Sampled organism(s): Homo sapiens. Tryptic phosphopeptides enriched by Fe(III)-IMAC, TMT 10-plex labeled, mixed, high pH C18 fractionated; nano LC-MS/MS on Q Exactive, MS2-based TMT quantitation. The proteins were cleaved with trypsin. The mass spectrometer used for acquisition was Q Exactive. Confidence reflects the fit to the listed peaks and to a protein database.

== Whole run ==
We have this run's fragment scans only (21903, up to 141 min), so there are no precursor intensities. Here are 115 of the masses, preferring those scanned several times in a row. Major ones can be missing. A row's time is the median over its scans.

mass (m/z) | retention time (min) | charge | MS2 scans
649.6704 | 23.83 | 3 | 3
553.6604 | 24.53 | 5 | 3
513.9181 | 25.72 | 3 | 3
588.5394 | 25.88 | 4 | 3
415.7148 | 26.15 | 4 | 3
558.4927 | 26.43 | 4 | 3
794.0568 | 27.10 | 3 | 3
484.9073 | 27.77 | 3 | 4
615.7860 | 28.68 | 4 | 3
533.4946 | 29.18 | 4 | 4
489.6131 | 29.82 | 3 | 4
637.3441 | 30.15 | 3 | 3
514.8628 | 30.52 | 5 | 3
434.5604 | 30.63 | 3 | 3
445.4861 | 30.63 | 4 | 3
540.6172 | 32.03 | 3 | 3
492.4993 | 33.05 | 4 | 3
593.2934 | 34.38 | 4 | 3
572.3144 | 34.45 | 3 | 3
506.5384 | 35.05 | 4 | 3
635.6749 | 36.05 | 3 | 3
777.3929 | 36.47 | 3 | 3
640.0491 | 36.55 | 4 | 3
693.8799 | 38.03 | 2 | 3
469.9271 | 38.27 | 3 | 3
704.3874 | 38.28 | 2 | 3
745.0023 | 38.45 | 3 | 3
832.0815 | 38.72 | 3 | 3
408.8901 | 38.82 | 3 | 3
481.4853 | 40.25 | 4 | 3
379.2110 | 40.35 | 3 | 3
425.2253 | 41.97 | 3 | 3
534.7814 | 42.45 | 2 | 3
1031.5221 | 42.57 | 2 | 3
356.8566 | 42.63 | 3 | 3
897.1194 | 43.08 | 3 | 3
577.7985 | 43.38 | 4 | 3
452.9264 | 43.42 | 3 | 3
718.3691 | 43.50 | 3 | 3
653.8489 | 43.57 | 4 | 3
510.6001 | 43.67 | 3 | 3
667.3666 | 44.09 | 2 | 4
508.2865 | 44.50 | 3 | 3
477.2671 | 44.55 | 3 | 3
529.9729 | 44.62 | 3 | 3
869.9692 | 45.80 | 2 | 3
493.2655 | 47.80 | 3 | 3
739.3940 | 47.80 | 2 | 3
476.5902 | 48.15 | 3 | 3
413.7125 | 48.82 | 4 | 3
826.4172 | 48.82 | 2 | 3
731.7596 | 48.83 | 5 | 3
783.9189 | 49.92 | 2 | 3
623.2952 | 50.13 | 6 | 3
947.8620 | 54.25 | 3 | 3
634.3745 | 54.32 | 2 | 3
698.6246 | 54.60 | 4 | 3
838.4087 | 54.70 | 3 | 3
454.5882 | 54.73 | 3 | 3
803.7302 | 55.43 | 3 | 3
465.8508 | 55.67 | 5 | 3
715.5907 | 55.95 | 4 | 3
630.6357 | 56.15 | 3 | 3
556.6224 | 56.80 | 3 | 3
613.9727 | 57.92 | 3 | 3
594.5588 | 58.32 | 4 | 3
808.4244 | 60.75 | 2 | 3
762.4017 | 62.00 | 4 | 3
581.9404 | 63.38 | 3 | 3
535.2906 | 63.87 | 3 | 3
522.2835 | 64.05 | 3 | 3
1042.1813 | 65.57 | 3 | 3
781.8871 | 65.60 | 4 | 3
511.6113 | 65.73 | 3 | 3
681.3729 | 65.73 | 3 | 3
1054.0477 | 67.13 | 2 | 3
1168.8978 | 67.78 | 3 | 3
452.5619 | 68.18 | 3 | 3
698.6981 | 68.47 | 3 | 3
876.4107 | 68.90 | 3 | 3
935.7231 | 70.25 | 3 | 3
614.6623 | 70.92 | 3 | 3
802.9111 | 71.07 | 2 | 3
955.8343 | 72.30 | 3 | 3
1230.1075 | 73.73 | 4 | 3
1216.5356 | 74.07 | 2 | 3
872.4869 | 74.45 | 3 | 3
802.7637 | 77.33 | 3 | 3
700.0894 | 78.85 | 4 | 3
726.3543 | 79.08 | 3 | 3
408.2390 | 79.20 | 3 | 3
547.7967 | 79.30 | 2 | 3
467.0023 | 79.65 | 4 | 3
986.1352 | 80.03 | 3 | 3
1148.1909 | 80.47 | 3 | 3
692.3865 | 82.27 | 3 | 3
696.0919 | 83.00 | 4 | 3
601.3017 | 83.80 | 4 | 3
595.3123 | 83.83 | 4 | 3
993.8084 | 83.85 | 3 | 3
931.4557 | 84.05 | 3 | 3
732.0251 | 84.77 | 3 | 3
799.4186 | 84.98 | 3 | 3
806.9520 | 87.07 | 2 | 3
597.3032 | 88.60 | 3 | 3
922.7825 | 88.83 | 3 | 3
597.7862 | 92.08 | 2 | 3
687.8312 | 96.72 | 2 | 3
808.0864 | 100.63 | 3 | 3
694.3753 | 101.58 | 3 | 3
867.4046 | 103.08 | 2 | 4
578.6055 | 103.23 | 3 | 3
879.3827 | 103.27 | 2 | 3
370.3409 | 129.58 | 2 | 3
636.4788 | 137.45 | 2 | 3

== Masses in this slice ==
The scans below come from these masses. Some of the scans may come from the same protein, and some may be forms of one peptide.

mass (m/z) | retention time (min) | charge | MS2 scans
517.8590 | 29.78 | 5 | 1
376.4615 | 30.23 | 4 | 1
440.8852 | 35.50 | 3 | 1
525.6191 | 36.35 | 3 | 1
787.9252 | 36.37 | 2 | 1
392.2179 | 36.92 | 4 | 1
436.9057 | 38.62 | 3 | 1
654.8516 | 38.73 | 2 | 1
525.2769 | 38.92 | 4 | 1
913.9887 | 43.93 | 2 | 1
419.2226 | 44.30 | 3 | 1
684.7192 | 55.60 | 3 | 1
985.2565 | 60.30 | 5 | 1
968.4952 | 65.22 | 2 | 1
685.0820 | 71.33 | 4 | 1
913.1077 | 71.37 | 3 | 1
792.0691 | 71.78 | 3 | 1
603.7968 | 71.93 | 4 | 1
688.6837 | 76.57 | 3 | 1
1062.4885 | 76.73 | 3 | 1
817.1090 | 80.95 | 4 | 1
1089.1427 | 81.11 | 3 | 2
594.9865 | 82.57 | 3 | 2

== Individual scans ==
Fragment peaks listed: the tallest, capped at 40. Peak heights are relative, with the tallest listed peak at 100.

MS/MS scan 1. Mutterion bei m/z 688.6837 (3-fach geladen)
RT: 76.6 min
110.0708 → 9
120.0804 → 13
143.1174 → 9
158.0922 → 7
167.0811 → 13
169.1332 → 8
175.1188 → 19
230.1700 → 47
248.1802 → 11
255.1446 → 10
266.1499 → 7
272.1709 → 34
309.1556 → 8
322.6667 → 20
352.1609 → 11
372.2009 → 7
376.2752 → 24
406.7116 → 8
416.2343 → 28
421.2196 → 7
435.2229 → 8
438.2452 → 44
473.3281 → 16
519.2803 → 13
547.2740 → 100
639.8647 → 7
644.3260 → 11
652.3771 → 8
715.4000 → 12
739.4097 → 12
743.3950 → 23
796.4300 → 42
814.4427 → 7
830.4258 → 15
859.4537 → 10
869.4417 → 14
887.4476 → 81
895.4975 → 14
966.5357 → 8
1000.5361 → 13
Suggested sequence: (+229.16)-GEMPVSGLAVGSTLPS(+79.97)PR (98%)
Peak identities: 175.1188 is y1 | 272.1709 is y2 | 416.2343 is b2 | 547.2740 is b3 | 644.3260 is b4 | 743.3950 is b5 | 830.4258 is b6 | 887.4476 is b7 | 1000.5361 is b8 | 158.0922 is y1-NH3 | 255.1446 is y2-NH3 | 438.2452 is y4-H3PO4 | 652.3771 is y6-H3PO4 | 739.4097 is y7-H3PO4 | 796.4300 is y8-H3PO4 | 895.4975 is y9-H3PO4 | 966.5357 is y10-H3PO4 | 869.4417 is b7-H2O | 519.2803 is a3 | 715.4000 is a5 | 859.4537 is a7 | 230.1700 is tag ion

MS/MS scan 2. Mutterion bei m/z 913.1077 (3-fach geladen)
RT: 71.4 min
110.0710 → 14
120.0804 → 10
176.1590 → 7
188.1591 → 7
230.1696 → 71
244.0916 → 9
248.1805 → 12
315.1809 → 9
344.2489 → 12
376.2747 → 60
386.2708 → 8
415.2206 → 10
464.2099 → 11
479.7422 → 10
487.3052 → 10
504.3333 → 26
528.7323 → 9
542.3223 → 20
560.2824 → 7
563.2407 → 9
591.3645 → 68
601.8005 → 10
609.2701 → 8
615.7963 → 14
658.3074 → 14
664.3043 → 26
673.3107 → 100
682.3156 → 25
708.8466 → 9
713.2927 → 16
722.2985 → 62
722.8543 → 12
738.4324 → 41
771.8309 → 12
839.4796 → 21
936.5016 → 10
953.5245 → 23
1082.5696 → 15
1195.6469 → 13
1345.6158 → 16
Suggested sequence: (+229.16)-RSS(+79.97)SAEESGQDVLENTFSQK(+229.16) (45%); or (+229.16)-RS(+79.97)SSAEESGQDVLENTFSQK(+229.16) (30%); or (+229.16)-RSSS(+79.97)AEESGQDVLENTFSQK(+229.16) (25%)
Same sequence; the site is what is uncertain.
Peak identities (best match): 376.2747 is y1 | 504.3333 is y2 | 591.3645 is y3 | 738.4324 is y4 | 839.4796 is y5 | 953.5245 is y6 | 1082.5696 is y7 | 1195.6469 is y8 | 386.2708 is b1 | 464.2099 is b6^2+ | 528.7323 is b7^2+ | 722.2985 is b11^2+ | 771.8309 is b12^2+ | 487.3052 is y2-NH3 | 936.5016 is y6-NH3 | 542.3223 is b3-H3PO4 | 315.1809 is b4-H3PO4^2+ | 415.2206 is b6-H3PO4^2+ | 479.7422 is b7-H3PO4^2+ | 563.2407 is b8-H2O^2+ | 615.7963 is b10-H3PO4^2+ | 1345.6158 is b11-H3PO4 | 673.3107 is b11-H3PO4^2+ | 713.2927 is b11-H2O^2+ | 244.0916 is internal-QD | 120.0804 is imm. F | 230.1696 is tag ion

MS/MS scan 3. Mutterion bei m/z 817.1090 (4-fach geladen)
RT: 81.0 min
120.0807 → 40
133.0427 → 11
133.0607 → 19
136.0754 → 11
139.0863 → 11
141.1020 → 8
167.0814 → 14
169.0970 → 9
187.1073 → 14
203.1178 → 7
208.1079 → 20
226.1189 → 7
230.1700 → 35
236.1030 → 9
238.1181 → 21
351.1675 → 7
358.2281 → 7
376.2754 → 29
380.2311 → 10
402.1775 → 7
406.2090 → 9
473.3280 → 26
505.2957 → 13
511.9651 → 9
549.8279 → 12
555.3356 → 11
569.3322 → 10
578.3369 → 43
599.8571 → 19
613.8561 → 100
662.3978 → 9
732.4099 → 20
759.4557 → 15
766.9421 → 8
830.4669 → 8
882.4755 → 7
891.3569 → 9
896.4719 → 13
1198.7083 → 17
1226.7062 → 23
Suggested sequence: (+229.16)-RLLSPAGSSGAPAS(+79.97)PAC(+57.02)SS(+79.97)PPSSEFMDVN (30%); or (+229.16)-RLLSPAGSSGAPAS(+79.97)PAC(+57.02)SSPPSS(+79.97)EFMDVN (10%); or (+229.16)-RLLSPAGSSGAPAS(+79.97)PAC(+57.02)SSPPS(+79.97)SEFMDVN (10%); or (+229.16)-RLLSPAGSSGAPAS(+79.97)PAC(+57.02)S(+79.97)SPPSSEFMDVN (5%)
Same sequence; the site is what is uncertain.
Peak identities (best match): 133.0607 is y1 | 549.8279 is b9^2+ | 578.3369 is b10^2+ | 1226.7062 is b11 | 613.8561 is b11^2+ | 569.3322 is b10-H2O^2+ | 732.4099 is b14-H3PO4^2+ | 896.4719 is b17-H3PO4^2+ | 1198.7083 is a11 | 141.1020 is internal-PA-CO | 169.0970 is internal-PA | 226.1189 is internal-PAG | 120.0807 is imm. F | 133.0427 is imm. C(cam) | 230.1700 is tag ion

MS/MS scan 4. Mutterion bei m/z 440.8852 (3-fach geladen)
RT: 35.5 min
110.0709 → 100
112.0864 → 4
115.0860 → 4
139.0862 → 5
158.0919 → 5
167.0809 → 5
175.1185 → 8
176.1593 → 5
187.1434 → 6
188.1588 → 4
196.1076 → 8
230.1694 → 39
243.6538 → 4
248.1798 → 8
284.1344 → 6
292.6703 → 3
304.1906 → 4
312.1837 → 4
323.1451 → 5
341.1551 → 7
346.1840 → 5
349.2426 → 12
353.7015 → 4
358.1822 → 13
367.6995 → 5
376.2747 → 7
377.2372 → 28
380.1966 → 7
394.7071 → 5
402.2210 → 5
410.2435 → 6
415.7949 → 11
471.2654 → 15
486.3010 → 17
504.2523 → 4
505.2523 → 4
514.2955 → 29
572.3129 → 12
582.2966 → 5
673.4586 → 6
Suggested sequence: (+229.16)-FHHTIGGS(+79.97)R (98%)
Peak identities: 175.1185 is y1 | 377.2372 is b1 | 514.2955 is b2 | 158.0919 is y1-NH3 | 358.1822 is y4-H3PO4 | 471.2654 is y5-H3PO4 | 572.3129 is y6-H3PO4 | 367.6995 is b4-H2O^2+ | 349.2426 is a1 | 486.3010 is a2 | 110.0709 is imm. H | 112.0864 is imm. R-NH3 | 230.1694 is tag ion

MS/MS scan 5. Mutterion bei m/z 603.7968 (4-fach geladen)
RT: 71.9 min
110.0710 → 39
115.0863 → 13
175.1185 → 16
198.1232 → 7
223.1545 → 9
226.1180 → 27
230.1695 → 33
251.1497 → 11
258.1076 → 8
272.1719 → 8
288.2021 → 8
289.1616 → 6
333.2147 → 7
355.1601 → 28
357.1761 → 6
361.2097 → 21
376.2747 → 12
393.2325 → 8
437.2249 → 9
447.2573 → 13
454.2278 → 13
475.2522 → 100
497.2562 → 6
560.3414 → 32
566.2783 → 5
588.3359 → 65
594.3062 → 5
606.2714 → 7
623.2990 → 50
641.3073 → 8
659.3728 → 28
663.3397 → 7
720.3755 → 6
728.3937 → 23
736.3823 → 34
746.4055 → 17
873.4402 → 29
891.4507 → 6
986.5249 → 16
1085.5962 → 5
Suggested sequence: (+229.16)-MNLASEPQEVLHIGS(+79.97)AHNR (99%)
Peak identities: 175.1185 is y1 | 289.1616 is y2 | 497.2562 is y4 | 361.2097 is b1 | 475.2522 is b2 | 588.3359 is b3 | 659.3728 is b4 | 746.4055 is b5 | 566.2783 is y5-H3PO4 | 623.2990 is y6-H3PO4 | 736.3823 is y7-H3PO4 | 873.4402 is y8-H3PO4 | 437.2249 is y8-H3PO4^2+ | 986.5249 is y9-H3PO4 | 1085.5962 is y10-H3PO4 | 720.3755 is y13-H3PO4^2+ | 728.3937 is b5-H2O | 333.2147 is a1 | 447.2573 is a2 | 560.3414 is a3 | 198.1232 is internal-PQ-CO | 223.1545 is internal-LH-CO | 226.1180 is internal-PQ | 251.1497 is internal-LH | 258.1076 is internal-QE | 355.1601 is internal-EPQ | 357.1761 is internal-QEV | 454.2278 is internal-PQEV | 110.0710 is imm. H | 230.1695 is tag ion

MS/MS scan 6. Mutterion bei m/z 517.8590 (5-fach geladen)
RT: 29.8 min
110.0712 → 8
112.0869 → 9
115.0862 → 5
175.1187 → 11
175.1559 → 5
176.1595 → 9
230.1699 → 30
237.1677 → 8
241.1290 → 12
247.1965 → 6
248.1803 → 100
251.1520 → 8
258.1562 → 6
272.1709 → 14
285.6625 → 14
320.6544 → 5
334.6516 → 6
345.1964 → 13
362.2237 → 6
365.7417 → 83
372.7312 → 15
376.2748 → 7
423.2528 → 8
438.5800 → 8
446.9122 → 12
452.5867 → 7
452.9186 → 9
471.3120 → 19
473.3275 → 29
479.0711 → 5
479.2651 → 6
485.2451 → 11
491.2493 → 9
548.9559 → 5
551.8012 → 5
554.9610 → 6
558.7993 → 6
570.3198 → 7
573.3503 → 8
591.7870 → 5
Suggested sequence: none found

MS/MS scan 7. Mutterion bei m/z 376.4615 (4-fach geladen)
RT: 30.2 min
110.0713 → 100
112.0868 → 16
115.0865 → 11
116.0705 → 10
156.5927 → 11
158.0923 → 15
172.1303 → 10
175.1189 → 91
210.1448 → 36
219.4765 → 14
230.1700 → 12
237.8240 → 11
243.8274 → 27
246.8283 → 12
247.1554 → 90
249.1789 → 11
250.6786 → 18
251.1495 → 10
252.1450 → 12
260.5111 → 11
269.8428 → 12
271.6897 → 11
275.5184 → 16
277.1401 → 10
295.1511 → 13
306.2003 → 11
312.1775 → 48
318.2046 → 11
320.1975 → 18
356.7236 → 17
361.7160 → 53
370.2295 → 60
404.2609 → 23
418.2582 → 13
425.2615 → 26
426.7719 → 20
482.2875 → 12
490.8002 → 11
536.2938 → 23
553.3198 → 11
Suggested sequence: (+229.16)-RRNT(+79.97)LQLHR (99%)
Peak identities: 175.1189 is y1 | 312.1775 is y2 | 156.5927 is y2^2+ | 425.2615 is y3 | 553.3198 is y4 | 271.6897 is b2^2+ | 219.4765 is b3^3+ | 158.0923 is y1-NH3 | 295.1511 is y2-NH3 | 536.2938 is y4-NH3 | 320.1975 is b3-NH3^2+ | 370.2295 is b4-H3PO4^2+ | 426.7719 is b5-H3PO4^2+ | 490.8002 is b6-H3PO4^2+ | 251.1495 is internal-LH | 110.0713 is imm. H | 112.0868 is imm. R-NH3 | 230.1700 is tag ion

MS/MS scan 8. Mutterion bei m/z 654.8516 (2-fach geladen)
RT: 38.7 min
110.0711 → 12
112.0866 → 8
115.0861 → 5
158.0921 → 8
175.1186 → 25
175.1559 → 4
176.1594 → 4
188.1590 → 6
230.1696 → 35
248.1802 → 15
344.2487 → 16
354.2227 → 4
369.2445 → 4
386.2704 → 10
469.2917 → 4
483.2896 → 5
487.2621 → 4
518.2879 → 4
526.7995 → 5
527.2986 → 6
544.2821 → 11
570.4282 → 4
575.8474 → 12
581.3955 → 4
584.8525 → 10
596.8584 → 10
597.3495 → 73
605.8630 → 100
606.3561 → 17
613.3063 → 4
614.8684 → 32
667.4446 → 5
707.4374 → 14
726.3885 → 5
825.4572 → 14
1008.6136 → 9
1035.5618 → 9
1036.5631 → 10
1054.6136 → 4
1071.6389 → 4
Suggested sequence: (+229.16)-RVLS(+79.97)GPGSAR (99%)
Peak identities: 175.1186 is y1 | 487.2621 is y5 | 544.2821 is y6 | 386.2704 is b1 | 158.0921 is y1-NH3 | 613.3063 is y7-H3PO4 | 726.3885 is y8-H3PO4 | 825.4572 is y9-H3PO4 | 581.3955 is b3-NH3 | 667.4446 is b4-H3PO4 | 483.2896 is b8-H3PO4^2+ | 570.4282 is a3 | 605.8630 is prec-H3PO4^2+ | 112.0866 is imm. R-NH3 | 230.1696 is tag ion

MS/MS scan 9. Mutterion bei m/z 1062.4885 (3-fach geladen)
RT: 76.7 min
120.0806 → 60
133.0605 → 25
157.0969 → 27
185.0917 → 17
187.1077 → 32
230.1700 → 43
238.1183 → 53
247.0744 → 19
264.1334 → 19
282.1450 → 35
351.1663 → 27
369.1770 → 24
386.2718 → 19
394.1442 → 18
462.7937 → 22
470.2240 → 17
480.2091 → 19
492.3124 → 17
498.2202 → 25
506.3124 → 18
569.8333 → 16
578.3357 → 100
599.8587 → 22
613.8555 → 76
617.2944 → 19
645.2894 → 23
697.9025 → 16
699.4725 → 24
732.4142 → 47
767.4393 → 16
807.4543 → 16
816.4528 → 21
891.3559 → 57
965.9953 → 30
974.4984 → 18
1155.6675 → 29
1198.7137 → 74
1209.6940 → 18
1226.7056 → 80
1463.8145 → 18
Suggested sequence: (+229.16)-RLLSPAGSSGAPAS(+79.97)PAC(+57.02)SSPPSSEFMDVN (90%)
Peak identities: 133.0605 is y1 | 386.2718 is b1 | 699.4725 is b4 | 462.7937 is b7^2+ | 506.3124 is b8^2+ | 1155.6675 is b10 | 578.3357 is b10^2+ | 1226.7056 is b11 | 613.8555 is b11^2+ | 697.9025 is b13^2+ | 1209.6940 is b11-NH3 | 1463.8145 is b14-H3PO4 | 732.4142 is b14-H3PO4^2+ | 816.4528 is b16-H3PO4^2+ | 1198.7137 is a11 | 157.0969 is internal-SP-CO | 185.0917 is internal-SP | 247.0744 is internal-MD | 264.1334 is internal-SPP-H2O | 282.1450 is internal-SPP | 369.1770 is internal-SSPP | 394.1442 is internal-FMD | 498.2202 is internal-PPSSE | 645.2894 is internal-PPSSEF | 120.0806 is imm. F | 230.1700 is tag ion

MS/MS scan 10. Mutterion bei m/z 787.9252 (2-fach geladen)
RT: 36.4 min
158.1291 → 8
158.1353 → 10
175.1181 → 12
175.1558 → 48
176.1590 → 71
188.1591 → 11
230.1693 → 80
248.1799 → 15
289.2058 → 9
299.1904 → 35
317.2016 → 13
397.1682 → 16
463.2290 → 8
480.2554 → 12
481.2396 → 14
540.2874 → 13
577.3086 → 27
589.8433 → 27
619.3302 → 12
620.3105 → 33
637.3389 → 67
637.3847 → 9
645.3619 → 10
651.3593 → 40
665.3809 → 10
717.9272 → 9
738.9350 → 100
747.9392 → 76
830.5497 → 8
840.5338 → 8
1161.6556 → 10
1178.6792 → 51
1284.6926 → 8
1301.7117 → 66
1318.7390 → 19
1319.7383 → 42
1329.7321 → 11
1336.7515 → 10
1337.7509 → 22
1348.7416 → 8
Suggested sequence: (+229.16)-S(+79.97)PSK(+229.16)PPGPNR (90%)
Peak identities: 175.1181 is y1 | 540.2874 is y5 | 637.3389 is y6 | 1178.6792 is y9 | 589.8433 is y9^2+ | 397.1682 is b1 | 620.3105 is y6-NH3 | 1161.6556 is y9-NH3 | 840.5338 is b4-H3PO4 | 738.9350 is prec-H3PO4^2+ | 463.2290 is internal-PPGPN | 230.1693 is tag ion

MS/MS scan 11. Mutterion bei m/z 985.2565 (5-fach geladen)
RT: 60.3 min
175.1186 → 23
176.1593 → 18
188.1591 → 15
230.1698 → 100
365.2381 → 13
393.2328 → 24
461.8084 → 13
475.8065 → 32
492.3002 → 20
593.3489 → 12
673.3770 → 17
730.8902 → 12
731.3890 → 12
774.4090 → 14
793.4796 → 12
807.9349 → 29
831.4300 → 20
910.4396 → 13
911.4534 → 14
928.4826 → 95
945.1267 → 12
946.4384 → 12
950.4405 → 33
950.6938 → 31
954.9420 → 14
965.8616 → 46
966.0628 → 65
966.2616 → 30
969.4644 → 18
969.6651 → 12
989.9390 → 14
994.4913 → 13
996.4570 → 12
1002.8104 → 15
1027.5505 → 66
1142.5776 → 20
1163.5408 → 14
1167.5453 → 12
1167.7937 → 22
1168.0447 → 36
Suggested sequence: (+229.16)-YVTK(+229.16)PNS(+79.97)DDEDDGDEK(+229.16)EDDEEDK(+229.16)DDVPGPSTGGSLR (90%)
Peak identities: 175.1186 is y1 | 774.4090 is y8 | 831.4300 is y9 | 928.4826 is y10 | 1027.5505 is y11 | 1142.5776 is y12 | 807.9349 is y14^2+ | 994.4913 is y17^2+ | 945.1267 is y22^3+ | 393.2328 is b1 | 492.3002 is b2 | 593.3489 is b3 | 475.8065 is b4^2+ | 911.4534 is y10-NH3 | 673.3770 is b8-H3PO4^2+ | 730.8902 is b9-H3PO4^2+ | 910.4396 is b12-H3PO4^2+ | 996.4570 is b14-H3PO4^2+ | 365.2381 is a1 | 230.1698 is tag ion | 731.3890 is b9-H3PO4^2+ isotope

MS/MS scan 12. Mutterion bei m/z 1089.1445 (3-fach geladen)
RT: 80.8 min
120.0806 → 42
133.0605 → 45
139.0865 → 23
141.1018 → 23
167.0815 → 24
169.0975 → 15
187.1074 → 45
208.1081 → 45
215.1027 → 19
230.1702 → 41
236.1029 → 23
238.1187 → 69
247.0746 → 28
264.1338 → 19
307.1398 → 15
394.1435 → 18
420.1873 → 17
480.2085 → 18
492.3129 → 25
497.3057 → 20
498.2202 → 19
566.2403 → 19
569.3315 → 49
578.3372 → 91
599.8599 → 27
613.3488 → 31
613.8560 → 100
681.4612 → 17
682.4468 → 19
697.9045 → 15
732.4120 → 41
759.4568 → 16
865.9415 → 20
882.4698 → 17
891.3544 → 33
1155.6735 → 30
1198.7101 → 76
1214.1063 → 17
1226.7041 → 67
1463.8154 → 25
Suggested sequence: (+229.16)-RLLSPAGSSGAPAS(+79.97)PAC(+57.02)SS(+79.97)PPSSEFMDVN (30%); or (+229.16)-RLLSPAGSSGAPAS(+79.97)PAC(+57.02)SSPPSS(+79.97)EFMDVN (10%); or (+229.16)-RLLSPAGSSGAPAS(+79.97)PAC(+57.02)SSPPS(+79.97)SEFMDVN (10%); or (+229.16)-RLLSPAGSSGAPAS(+79.97)PAC(+57.02)S(+79.97)SPPSSEFMDVN (5%)
Same sequence; the site is what is uncertain.
Peak identities (best match): 133.0605 is y1 | 1155.6735 is b10 | 578.3372 is b10^2+ | 1226.7041 is b11 | 613.8560 is b11^2+ | 697.9045 is b13^2+ | 215.1027 is y2-NH3 | 681.4612 is b4-H2O | 682.4468 is b4-NH3 | 497.3057 is b8-H2O^2+ | 569.3315 is b10-H2O^2+ | 1463.8154 is b14-H3PO4 | 732.4120 is b14-H3PO4^2+ | 1198.7101 is a11 | 141.1018 is internal-PA-CO | 169.0975 is internal-PA | 247.0746 is internal-MD | 394.1435 is internal-FMD | 498.2202 is internal-PPSSE | 120.0806 is imm. F | 230.1702 is tag ion

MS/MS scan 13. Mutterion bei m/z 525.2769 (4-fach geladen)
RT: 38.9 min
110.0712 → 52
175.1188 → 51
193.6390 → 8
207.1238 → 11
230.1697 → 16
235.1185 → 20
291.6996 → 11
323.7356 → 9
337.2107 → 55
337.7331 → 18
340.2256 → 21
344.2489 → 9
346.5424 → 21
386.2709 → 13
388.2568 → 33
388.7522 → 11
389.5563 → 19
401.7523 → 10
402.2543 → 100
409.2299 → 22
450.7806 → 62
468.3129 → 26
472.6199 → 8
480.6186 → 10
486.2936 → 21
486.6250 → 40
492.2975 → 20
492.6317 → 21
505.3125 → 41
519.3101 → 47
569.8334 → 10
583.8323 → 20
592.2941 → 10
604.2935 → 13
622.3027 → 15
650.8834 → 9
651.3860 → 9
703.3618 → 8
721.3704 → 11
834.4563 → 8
Suggested sequence: (+229.16)-SK(+229.16)EPHELVGSS(+79.97)PHR (80%); or (+229.16)-SK(+229.16)EPHELVGS(+79.97)SPHR (15%)
Same sequence; the site is what is uncertain.
Peak identities (best match): 175.1188 is y1 | 409.2299 is y3 | 337.7331 is b2^2+ | 402.2543 is b3^2+ | 450.7806 is b4^2+ | 519.3101 is b5^2+ | 346.5424 is b5^3+ | 583.8323 is b6^2+ | 389.5563 is b6^3+ | 622.3027 is y6-H3PO4 | 721.3704 is y7-H3PO4 | 834.4563 is y8-H3PO4 | 207.1238 is internal-PH-CO | 235.1185 is internal-PH | 110.0712 is imm. H | 230.1697 is tag ion

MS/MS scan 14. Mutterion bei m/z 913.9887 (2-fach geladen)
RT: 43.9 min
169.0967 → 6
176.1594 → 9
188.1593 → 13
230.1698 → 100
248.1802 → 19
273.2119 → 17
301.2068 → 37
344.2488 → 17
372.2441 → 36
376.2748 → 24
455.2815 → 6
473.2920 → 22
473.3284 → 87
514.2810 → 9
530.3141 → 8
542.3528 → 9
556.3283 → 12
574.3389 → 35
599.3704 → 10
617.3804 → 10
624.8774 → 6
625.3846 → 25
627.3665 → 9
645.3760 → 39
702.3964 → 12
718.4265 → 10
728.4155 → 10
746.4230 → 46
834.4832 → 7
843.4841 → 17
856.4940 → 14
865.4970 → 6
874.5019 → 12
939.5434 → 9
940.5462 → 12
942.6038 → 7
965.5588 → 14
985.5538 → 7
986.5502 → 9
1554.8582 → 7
Suggested sequence: (+229.16)-AATTATPAATTS(+79.97)PK(+229.16) (85%); or (+229.16)-AATTATPAAT(+79.97)TSPK(+229.16) (5%)
Same sequence; the site is what is uncertain.
Peak identities (best match): 376.2748 is y1 | 473.3284 is y2 | 301.2068 is b1 | 372.2441 is b2 | 473.2920 is b3 | 574.3389 is b4 | 645.3760 is b5 | 746.4230 is b6 | 843.4841 is b7 | 985.5538 is b9 | 542.3528 is y3-H3PO4 | 455.2815 is b3-H2O | 556.3283 is b4-H2O | 627.3665 is b5-H2O | 728.4155 is b6-H2O | 273.2119 is a1 | 344.2488 is a2 | 617.3804 is a5 | 718.4265 is a6 | 169.0967 is internal-PA | 230.1698 is tag ion

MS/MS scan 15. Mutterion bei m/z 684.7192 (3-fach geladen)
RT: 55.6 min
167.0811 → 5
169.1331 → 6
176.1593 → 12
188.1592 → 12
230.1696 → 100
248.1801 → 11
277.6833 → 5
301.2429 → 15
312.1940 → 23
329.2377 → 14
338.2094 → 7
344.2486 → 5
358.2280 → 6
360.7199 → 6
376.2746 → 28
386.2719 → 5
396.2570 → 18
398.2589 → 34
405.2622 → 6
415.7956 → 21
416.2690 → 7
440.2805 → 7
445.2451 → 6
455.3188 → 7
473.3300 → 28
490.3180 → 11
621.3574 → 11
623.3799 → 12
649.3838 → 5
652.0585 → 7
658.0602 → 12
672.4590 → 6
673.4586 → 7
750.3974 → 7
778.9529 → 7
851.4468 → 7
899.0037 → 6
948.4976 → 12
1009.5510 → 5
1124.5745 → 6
Suggested sequence: (+229.16)-VS(+79.97)PAGGTLDDK(+229.16)PK(+229.16) (90%); or (+229.16)-VSPAGGT(+79.97)LDDK(+229.16)PK(+229.16) (5%)
Same sequence; the site is what is uncertain.
Peak identities (best match): 376.2746 is y1 | 473.3300 is y2 | 415.7956 is y3^2+ | 778.9529 is y11^2+ | 329.2377 is b1 | 455.3188 is y2-H2O | 398.2589 is b2-H3PO4 | 1009.5510 is b9-H3PO4 | 1124.5745 is b10-H3PO4 | 301.2429 is a1 | 652.0585 is prec-H3PO4^3+ | 230.1696 is tag ion

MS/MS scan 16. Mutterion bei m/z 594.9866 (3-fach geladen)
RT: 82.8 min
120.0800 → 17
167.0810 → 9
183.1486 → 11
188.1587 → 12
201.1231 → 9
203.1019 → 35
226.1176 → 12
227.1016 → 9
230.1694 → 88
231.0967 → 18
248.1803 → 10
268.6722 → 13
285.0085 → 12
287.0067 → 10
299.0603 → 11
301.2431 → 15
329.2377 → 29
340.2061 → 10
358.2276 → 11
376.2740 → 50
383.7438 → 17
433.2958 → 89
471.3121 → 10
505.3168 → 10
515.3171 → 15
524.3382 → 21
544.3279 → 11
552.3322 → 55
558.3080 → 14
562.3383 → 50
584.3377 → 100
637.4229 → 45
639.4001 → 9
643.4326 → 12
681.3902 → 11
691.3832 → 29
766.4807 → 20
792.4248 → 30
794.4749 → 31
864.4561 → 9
Suggested sequence: (+229.16)-VWS(+79.97)PLVTEEGK(+229.16) (99%)
Peak identities: 376.2740 is y1 | 433.2958 is y2 | 562.3383 is y3 | 691.3832 is y4 | 792.4248 is y5 | 329.2377 is b1 | 515.3171 is b2 | 544.3279 is y3-H2O | 584.3377 is b3-H3PO4 | 681.3902 is b4-H3PO4 | 794.4749 is b5-H3PO4 | 301.2431 is a1 | 201.1231 is internal-VT | 203.1019 is internal-TE-CO | 231.0967 is internal-TE | 230.1694 is tag ion

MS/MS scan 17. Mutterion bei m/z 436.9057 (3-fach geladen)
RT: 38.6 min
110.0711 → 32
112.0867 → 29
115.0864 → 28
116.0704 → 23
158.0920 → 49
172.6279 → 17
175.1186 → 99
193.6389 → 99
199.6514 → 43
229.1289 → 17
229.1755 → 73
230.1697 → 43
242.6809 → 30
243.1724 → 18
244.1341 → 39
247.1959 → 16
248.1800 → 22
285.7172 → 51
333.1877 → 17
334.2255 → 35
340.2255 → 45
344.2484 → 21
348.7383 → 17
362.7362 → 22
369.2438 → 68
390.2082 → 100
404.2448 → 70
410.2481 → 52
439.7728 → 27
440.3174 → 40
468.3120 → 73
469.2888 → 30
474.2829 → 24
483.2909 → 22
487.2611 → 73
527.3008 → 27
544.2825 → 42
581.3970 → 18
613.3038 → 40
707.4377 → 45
Same neutral mass as scan 8, in a different charge state and at about the same time. Recurring here: that scan's y1, y5 and y6.
Suggested sequence: (+229.16)-RVLS(+79.97)GPGSAR (99%)
Peak identities: 175.1186 is y1 | 333.1877 is y3 | 390.2082 is y4 | 487.2611 is y5 | 244.1341 is y5^2+ | 544.2825 is y6 | 193.6389 is b1^2+ | 243.1724 is b2^2+ | 158.0920 is y1-NH3 | 229.1289 is y2-NH3 | 613.3038 is y7-H3PO4 | 468.3120 is b2-NH3 | 581.3970 is b3-NH3 | 334.2255 is b4-H3PO4^2+ | 362.7362 is b5-H3PO4^2+ | 439.7728 is b7-H3PO4^2+ | 483.2909 is b8-H3PO4^2+ | 404.2448 is prec-H3PO4^3+ | 112.0867 is imm. R-NH3 | 230.1697 is tag ion

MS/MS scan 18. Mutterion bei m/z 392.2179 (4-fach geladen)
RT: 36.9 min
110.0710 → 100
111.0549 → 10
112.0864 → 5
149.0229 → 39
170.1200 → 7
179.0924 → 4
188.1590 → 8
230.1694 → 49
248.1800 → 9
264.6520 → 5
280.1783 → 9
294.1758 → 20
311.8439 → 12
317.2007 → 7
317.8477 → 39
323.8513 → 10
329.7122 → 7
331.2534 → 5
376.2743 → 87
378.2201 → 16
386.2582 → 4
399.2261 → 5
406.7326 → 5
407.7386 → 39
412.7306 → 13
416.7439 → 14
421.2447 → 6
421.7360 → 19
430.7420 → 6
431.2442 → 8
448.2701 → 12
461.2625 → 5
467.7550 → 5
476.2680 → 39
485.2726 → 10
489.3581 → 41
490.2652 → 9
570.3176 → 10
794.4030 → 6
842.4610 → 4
Suggested sequence: (+229.16)-SNRVS(+79.97)SHLK(+229.16) (95%)
Peak identities: 376.2743 is y1 | 489.3581 is y2 | 490.2652 is y6^2+ | 317.2007 is b1 | 431.2442 is b2 | 294.1758 is b3^2+ | 570.3176 is b3-NH3 | 378.2201 is b5-H3PO4^2+ | 842.4610 is b6-H3PO4 | 421.7360 is b6-H3PO4^2+ | 110.0710 is imm. H | 112.0864 is imm. R-NH3 | 230.1694 is tag ion

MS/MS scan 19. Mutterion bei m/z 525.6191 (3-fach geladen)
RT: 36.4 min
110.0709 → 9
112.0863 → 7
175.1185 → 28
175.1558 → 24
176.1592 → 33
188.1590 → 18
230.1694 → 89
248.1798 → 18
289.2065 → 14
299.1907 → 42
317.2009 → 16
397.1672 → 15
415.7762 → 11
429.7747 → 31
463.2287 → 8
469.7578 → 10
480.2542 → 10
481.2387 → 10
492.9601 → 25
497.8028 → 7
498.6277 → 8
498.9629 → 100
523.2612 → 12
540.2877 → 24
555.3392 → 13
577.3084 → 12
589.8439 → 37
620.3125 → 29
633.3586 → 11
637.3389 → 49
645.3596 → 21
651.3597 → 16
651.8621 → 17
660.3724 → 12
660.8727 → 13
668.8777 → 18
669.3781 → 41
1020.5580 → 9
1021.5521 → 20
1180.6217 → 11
The same neutral mass as scan 10, in a different charge state and at about the same time. Recurring here: scan 10's b1, y1, y5, y6 and y9^2+.
Suggested sequence: (+229.16)-S(+79.97)PSK(+229.16)PPGPNR (98%)
Peak identities: 175.1185 is y1 | 540.2877 is y5 | 637.3389 is y6 | 497.8028 is y7^2+ | 589.8439 is y9^2+ | 397.1672 is b1 | 469.7578 is b4^2+ | 523.2612 is y5-NH3 | 620.3125 is y6-NH3 | 492.9601 is prec-H3PO4^3+ | 463.2287 is internal-PPGPN | 112.0863 is imm. R-NH3 | 230.1694 is tag ion

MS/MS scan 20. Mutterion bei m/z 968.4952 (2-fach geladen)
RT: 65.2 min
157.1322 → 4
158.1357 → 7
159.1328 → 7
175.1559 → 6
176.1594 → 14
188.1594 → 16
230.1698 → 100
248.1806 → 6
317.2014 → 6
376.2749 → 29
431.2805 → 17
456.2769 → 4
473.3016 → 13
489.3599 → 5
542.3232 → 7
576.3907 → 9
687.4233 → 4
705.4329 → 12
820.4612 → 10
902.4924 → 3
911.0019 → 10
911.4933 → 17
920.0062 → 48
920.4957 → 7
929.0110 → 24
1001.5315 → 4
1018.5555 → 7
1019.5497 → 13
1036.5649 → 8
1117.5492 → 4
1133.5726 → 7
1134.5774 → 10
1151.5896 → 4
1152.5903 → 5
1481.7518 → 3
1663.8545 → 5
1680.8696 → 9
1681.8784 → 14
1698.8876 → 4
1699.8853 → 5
Suggested sequence: (+229.16)-SRS(+79.97)FTLDDESLK(+229.16) (75%); or (+229.16)-SRSFT(+79.97)LDDESLK(+229.16) (25%)
Same sequence; the site is what is uncertain.
Peak identities (best match): 376.2749 is y1 | 489.3599 is y2 | 576.3907 is y3 | 705.4329 is y4 | 820.4612 is y5 | 317.2014 is b1 | 473.3016 is b2 | 687.4233 is y4-H2O | 456.2769 is b2-NH3 | 542.3232 is b3-H3PO4 | 1018.5555 is b7-H3PO4 | 1133.5726 is b8-H3PO4 | 230.1698 is tag ion

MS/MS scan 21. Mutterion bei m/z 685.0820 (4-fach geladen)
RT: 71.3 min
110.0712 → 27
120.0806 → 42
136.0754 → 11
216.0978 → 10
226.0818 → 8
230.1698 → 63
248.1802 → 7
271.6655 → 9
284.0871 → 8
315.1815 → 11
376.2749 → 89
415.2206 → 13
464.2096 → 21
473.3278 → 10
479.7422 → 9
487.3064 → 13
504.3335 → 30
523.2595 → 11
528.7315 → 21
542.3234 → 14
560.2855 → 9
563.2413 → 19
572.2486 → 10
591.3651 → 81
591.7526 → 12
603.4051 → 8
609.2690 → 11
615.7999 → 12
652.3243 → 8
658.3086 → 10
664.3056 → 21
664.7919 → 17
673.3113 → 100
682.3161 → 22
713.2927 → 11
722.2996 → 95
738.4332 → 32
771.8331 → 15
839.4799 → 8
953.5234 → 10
Suggested sequence: (+229.16)-RSS(+79.97)SAEESGQDVLENTFSQK(+229.16) (50%); or (+229.16)-RS(+79.97)SSAEESGQDVLENTFSQK(+229.16) (45%); or (+229.16)-RSSS(+79.97)AEESGQDVLENTFSQK(+229.16) (5%)
Same sequence; the site is what is uncertain.
Peak identities (best match): 376.2749 is y1 | 504.3335 is y2 | 591.3651 is y3 | 738.4332 is y4 | 839.4799 is y5 | 953.5234 is y6 | 464.2096 is b6^2+ | 528.7315 is b7^2+ | 572.2486 is b8^2+ | 664.7919 is b10^2+ | 722.2996 is b11^2+ | 771.8331 is b12^2+ | 487.3064 is y2-NH3 | 542.3234 is b3-H3PO4 | 271.6655 is b3-H3PO4^2+ | 315.1815 is b4-H3PO4^2+ | 415.2206 is b6-H3PO4^2+ | 479.7422 is b7-H3PO4^2+ | 523.2595 is b8-H3PO4^2+ | 563.2413 is b8-H2O^2+ | 591.7526 is b9-H2O^2+ | 615.7999 is b10-H3PO4^2+ | 673.3113 is b11-H3PO4^2+ | 713.2927 is b11-H2O^2+ | 216.0978 is internal-NT | 120.0806 is imm. F | 230.1698 is tag ion

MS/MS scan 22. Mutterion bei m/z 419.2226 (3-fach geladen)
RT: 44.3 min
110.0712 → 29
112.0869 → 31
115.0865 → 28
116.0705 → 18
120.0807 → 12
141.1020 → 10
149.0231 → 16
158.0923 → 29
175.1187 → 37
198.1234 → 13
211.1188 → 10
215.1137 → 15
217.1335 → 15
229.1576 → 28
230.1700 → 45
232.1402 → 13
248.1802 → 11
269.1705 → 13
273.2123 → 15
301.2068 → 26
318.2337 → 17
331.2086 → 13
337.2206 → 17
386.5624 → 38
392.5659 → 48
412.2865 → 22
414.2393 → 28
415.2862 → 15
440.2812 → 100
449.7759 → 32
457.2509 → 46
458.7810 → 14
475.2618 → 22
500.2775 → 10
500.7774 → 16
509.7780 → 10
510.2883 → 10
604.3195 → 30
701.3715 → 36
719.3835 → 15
Suggested sequence: (+229.16)-ARPFGS(+79.97)VGR (99%)
Peak identities: 175.1187 is y1 | 232.1402 is y2 | 331.2086 is y3 | 301.2068 is b1 | 229.1576 is b2^2+ | 158.0923 is y1-NH3 | 215.1137 is y2-NH3 | 457.2509 is y5-H3PO4 | 604.3195 is y6-H3PO4 | 701.3715 is y7-H3PO4 | 440.2812 is b2-NH3 | 269.1705 is b3-NH3^2+ | 414.2393 is b6-H3PO4^2+ | 273.2123 is a1 | 386.5624 is prec-H3PO4^3+ | 112.0869 is imm. R-NH3 | 120.0807 is imm. F | 230.1700 is tag ion

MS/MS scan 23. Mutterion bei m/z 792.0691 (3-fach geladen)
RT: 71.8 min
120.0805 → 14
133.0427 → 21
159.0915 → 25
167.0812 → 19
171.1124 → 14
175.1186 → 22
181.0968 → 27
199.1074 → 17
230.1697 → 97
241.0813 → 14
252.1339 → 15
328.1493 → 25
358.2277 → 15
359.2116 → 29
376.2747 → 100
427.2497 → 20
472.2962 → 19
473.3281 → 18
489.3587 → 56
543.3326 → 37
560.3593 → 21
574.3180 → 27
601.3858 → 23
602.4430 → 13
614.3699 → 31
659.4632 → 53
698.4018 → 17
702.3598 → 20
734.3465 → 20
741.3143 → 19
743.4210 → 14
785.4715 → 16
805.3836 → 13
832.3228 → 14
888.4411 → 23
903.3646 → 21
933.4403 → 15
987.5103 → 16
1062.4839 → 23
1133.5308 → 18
Suggested sequence: (+229.16)-QS(+79.97)FC(+57.02)AQEAPTASQGLLK(+229.16) (99%)
Peak identities: 376.2747 is y1 | 489.3587 is y2 | 602.4430 is y3 | 659.4632 is y4 | 358.2277 is b1 | 832.3228 is b4 | 903.3646 is b5 | 427.2497 is b2-H3PO4 | 574.3180 is b3-H3PO4 | 734.3465 is b4-H3PO4 | 805.3836 is b5-H3PO4 | 933.4403 is b6-H3PO4 | 1062.4839 is b7-H3PO4 | 1133.5308 is b8-H3PO4 | 171.1124 is internal-GL | 181.0968 is internal-PT-H2O | 199.1074 is internal-PT | 120.0805 is imm. F | 133.0427 is imm. C(cam) | 230.1697 is tag ion

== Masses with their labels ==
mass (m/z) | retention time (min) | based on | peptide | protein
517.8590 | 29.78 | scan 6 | unknown | -
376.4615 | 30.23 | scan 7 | (+229.16)-RRNT(+79.97)LQLHR | RPL15
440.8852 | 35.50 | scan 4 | (+229.16)-FHHTIGGS(+79.97)R | RPL15
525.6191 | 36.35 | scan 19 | (+229.16)-S(+79.97)PSK(+229.16)PPGPNR | RREB1
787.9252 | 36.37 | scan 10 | (+229.16)-S(+79.97)PSK(+229.16)PPGPNR | RREB1
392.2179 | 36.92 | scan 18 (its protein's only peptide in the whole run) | (+229.16)-SNRVS(+79.97)SHLK(+229.16) | DNMBP (rests on one peptide)
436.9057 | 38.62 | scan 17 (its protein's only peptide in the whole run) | (+229.16)-RVLS(+79.97)GPGSAR | CARD10 (rests on one peptide)
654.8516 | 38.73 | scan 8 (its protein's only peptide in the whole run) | (+229.16)-RVLS(+79.97)GPGSAR | CARD10 (rests on one peptide)
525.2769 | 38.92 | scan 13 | (+229.16)-SK(+229.16)EPHELVGSS(+79.97)PHR (site uncertain) | GON4L (or a close relative)
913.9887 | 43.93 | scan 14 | (+229.16)-AATTATPAATTS(+79.97)PK(+229.16) (site uncertain) | RREB1
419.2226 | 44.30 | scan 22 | (+229.16)-ARPFGS(+79.97)VGR | CEP170B
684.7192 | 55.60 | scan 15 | (+229.16)-VS(+79.97)PAGGTLDDK(+229.16)PK(+229.16) (site uncertain) | BBX
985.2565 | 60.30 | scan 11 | (+229.16)-YVTK(+229.16)PNS(+79.97)DDEDDGDEK(+229.16)EDDEEDK(+229.16)DDVPGPSTGGSLR | USP11
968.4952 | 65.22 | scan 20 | (+229.16)-SRS(+79.97)FTLDDESLK(+229.16) (site uncertain) | PROSER2
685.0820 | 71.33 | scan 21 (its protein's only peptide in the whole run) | (+229.16)-RSS(+79.97)SAEESGQDVLENTFSQK(+229.16) (site uncertain) | GOLGB1 (rests on one peptide)
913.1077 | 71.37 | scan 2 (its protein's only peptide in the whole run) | (+229.16)-RSS(+79.97)SAEESGQDVLENTFSQK(+229.16) (site uncertain) | GOLGB1 (rests on one peptide)
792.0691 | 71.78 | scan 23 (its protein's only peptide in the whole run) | (+229.16)-QS(+79.97)FC(+57.02)AQEAPTASQGLLK(+229.16) | TBC1D9B (rests on one peptide)
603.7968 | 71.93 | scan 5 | (+229.16)-MNLASEPQEVLHIGS(+79.97)AHNR | PDLIM1
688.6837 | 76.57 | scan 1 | (+229.16)-GEMPVSGLAVGSTLPS(+79.97)PR | GON4L
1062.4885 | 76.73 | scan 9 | (+229.16)-RLLSPAGSSGAPAS(+79.97)PAC(+57.02)SSPPSSEFMDVN | USP11
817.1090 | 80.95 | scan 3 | (+229.16)-RLLSPAGSSGAPAS(+79.97)PAC(+57.02)SS(+79.97)PPSSEFMDVN (only a guess) | USP11, if the peptide is right
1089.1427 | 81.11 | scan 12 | (+229.16)-RLLSPAGSSGAPAS(+79.97)PAC(+57.02)SS(+79.97)PPSSEFMDVN (only a guess) | USP11, if the peptide is right
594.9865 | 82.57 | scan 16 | (+229.16)-VWS(+79.97)PLVTEEGK(+229.16) | PDLIM1

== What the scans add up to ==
- Scans 1 and 13: 2 peptides of Isoform 3 of GON-4-like protein (GON4L, Q3T8J9-3). These scans cover residues 1886-1899 and 1942-1959 of its 2240 residues. 1 of the peptides could also come from a close relative.
- Scans 4 and 7: 2 peptides of Large ribosomal subunit protein eL15 (RPL15, P61313). These scans cover residues 180-188 and 194-202 of its 204 residues.
- Scans 5 and 16: 2 peptides of PDZ and LIM domain protein 1 (PDLIM1, O00151). These scans cover residues 88-98 and 104-122 of its 329 residues.
- Scans 9 and 11: 2 peptides of Ubiquitin carboxyl-terminal hydrolase 11 (USP11, P51784). These scans cover residues 642-677 and 935-963 of its 963 residues. Scans 3 and 12 may belong here too.
- Scans 10, 14 and 19: 2 peptides of Ras-responsive element-binding protein 1 (RREB1, Q92766). These scans cover residues 42-51 and 1111-1124 of its 1687 residues.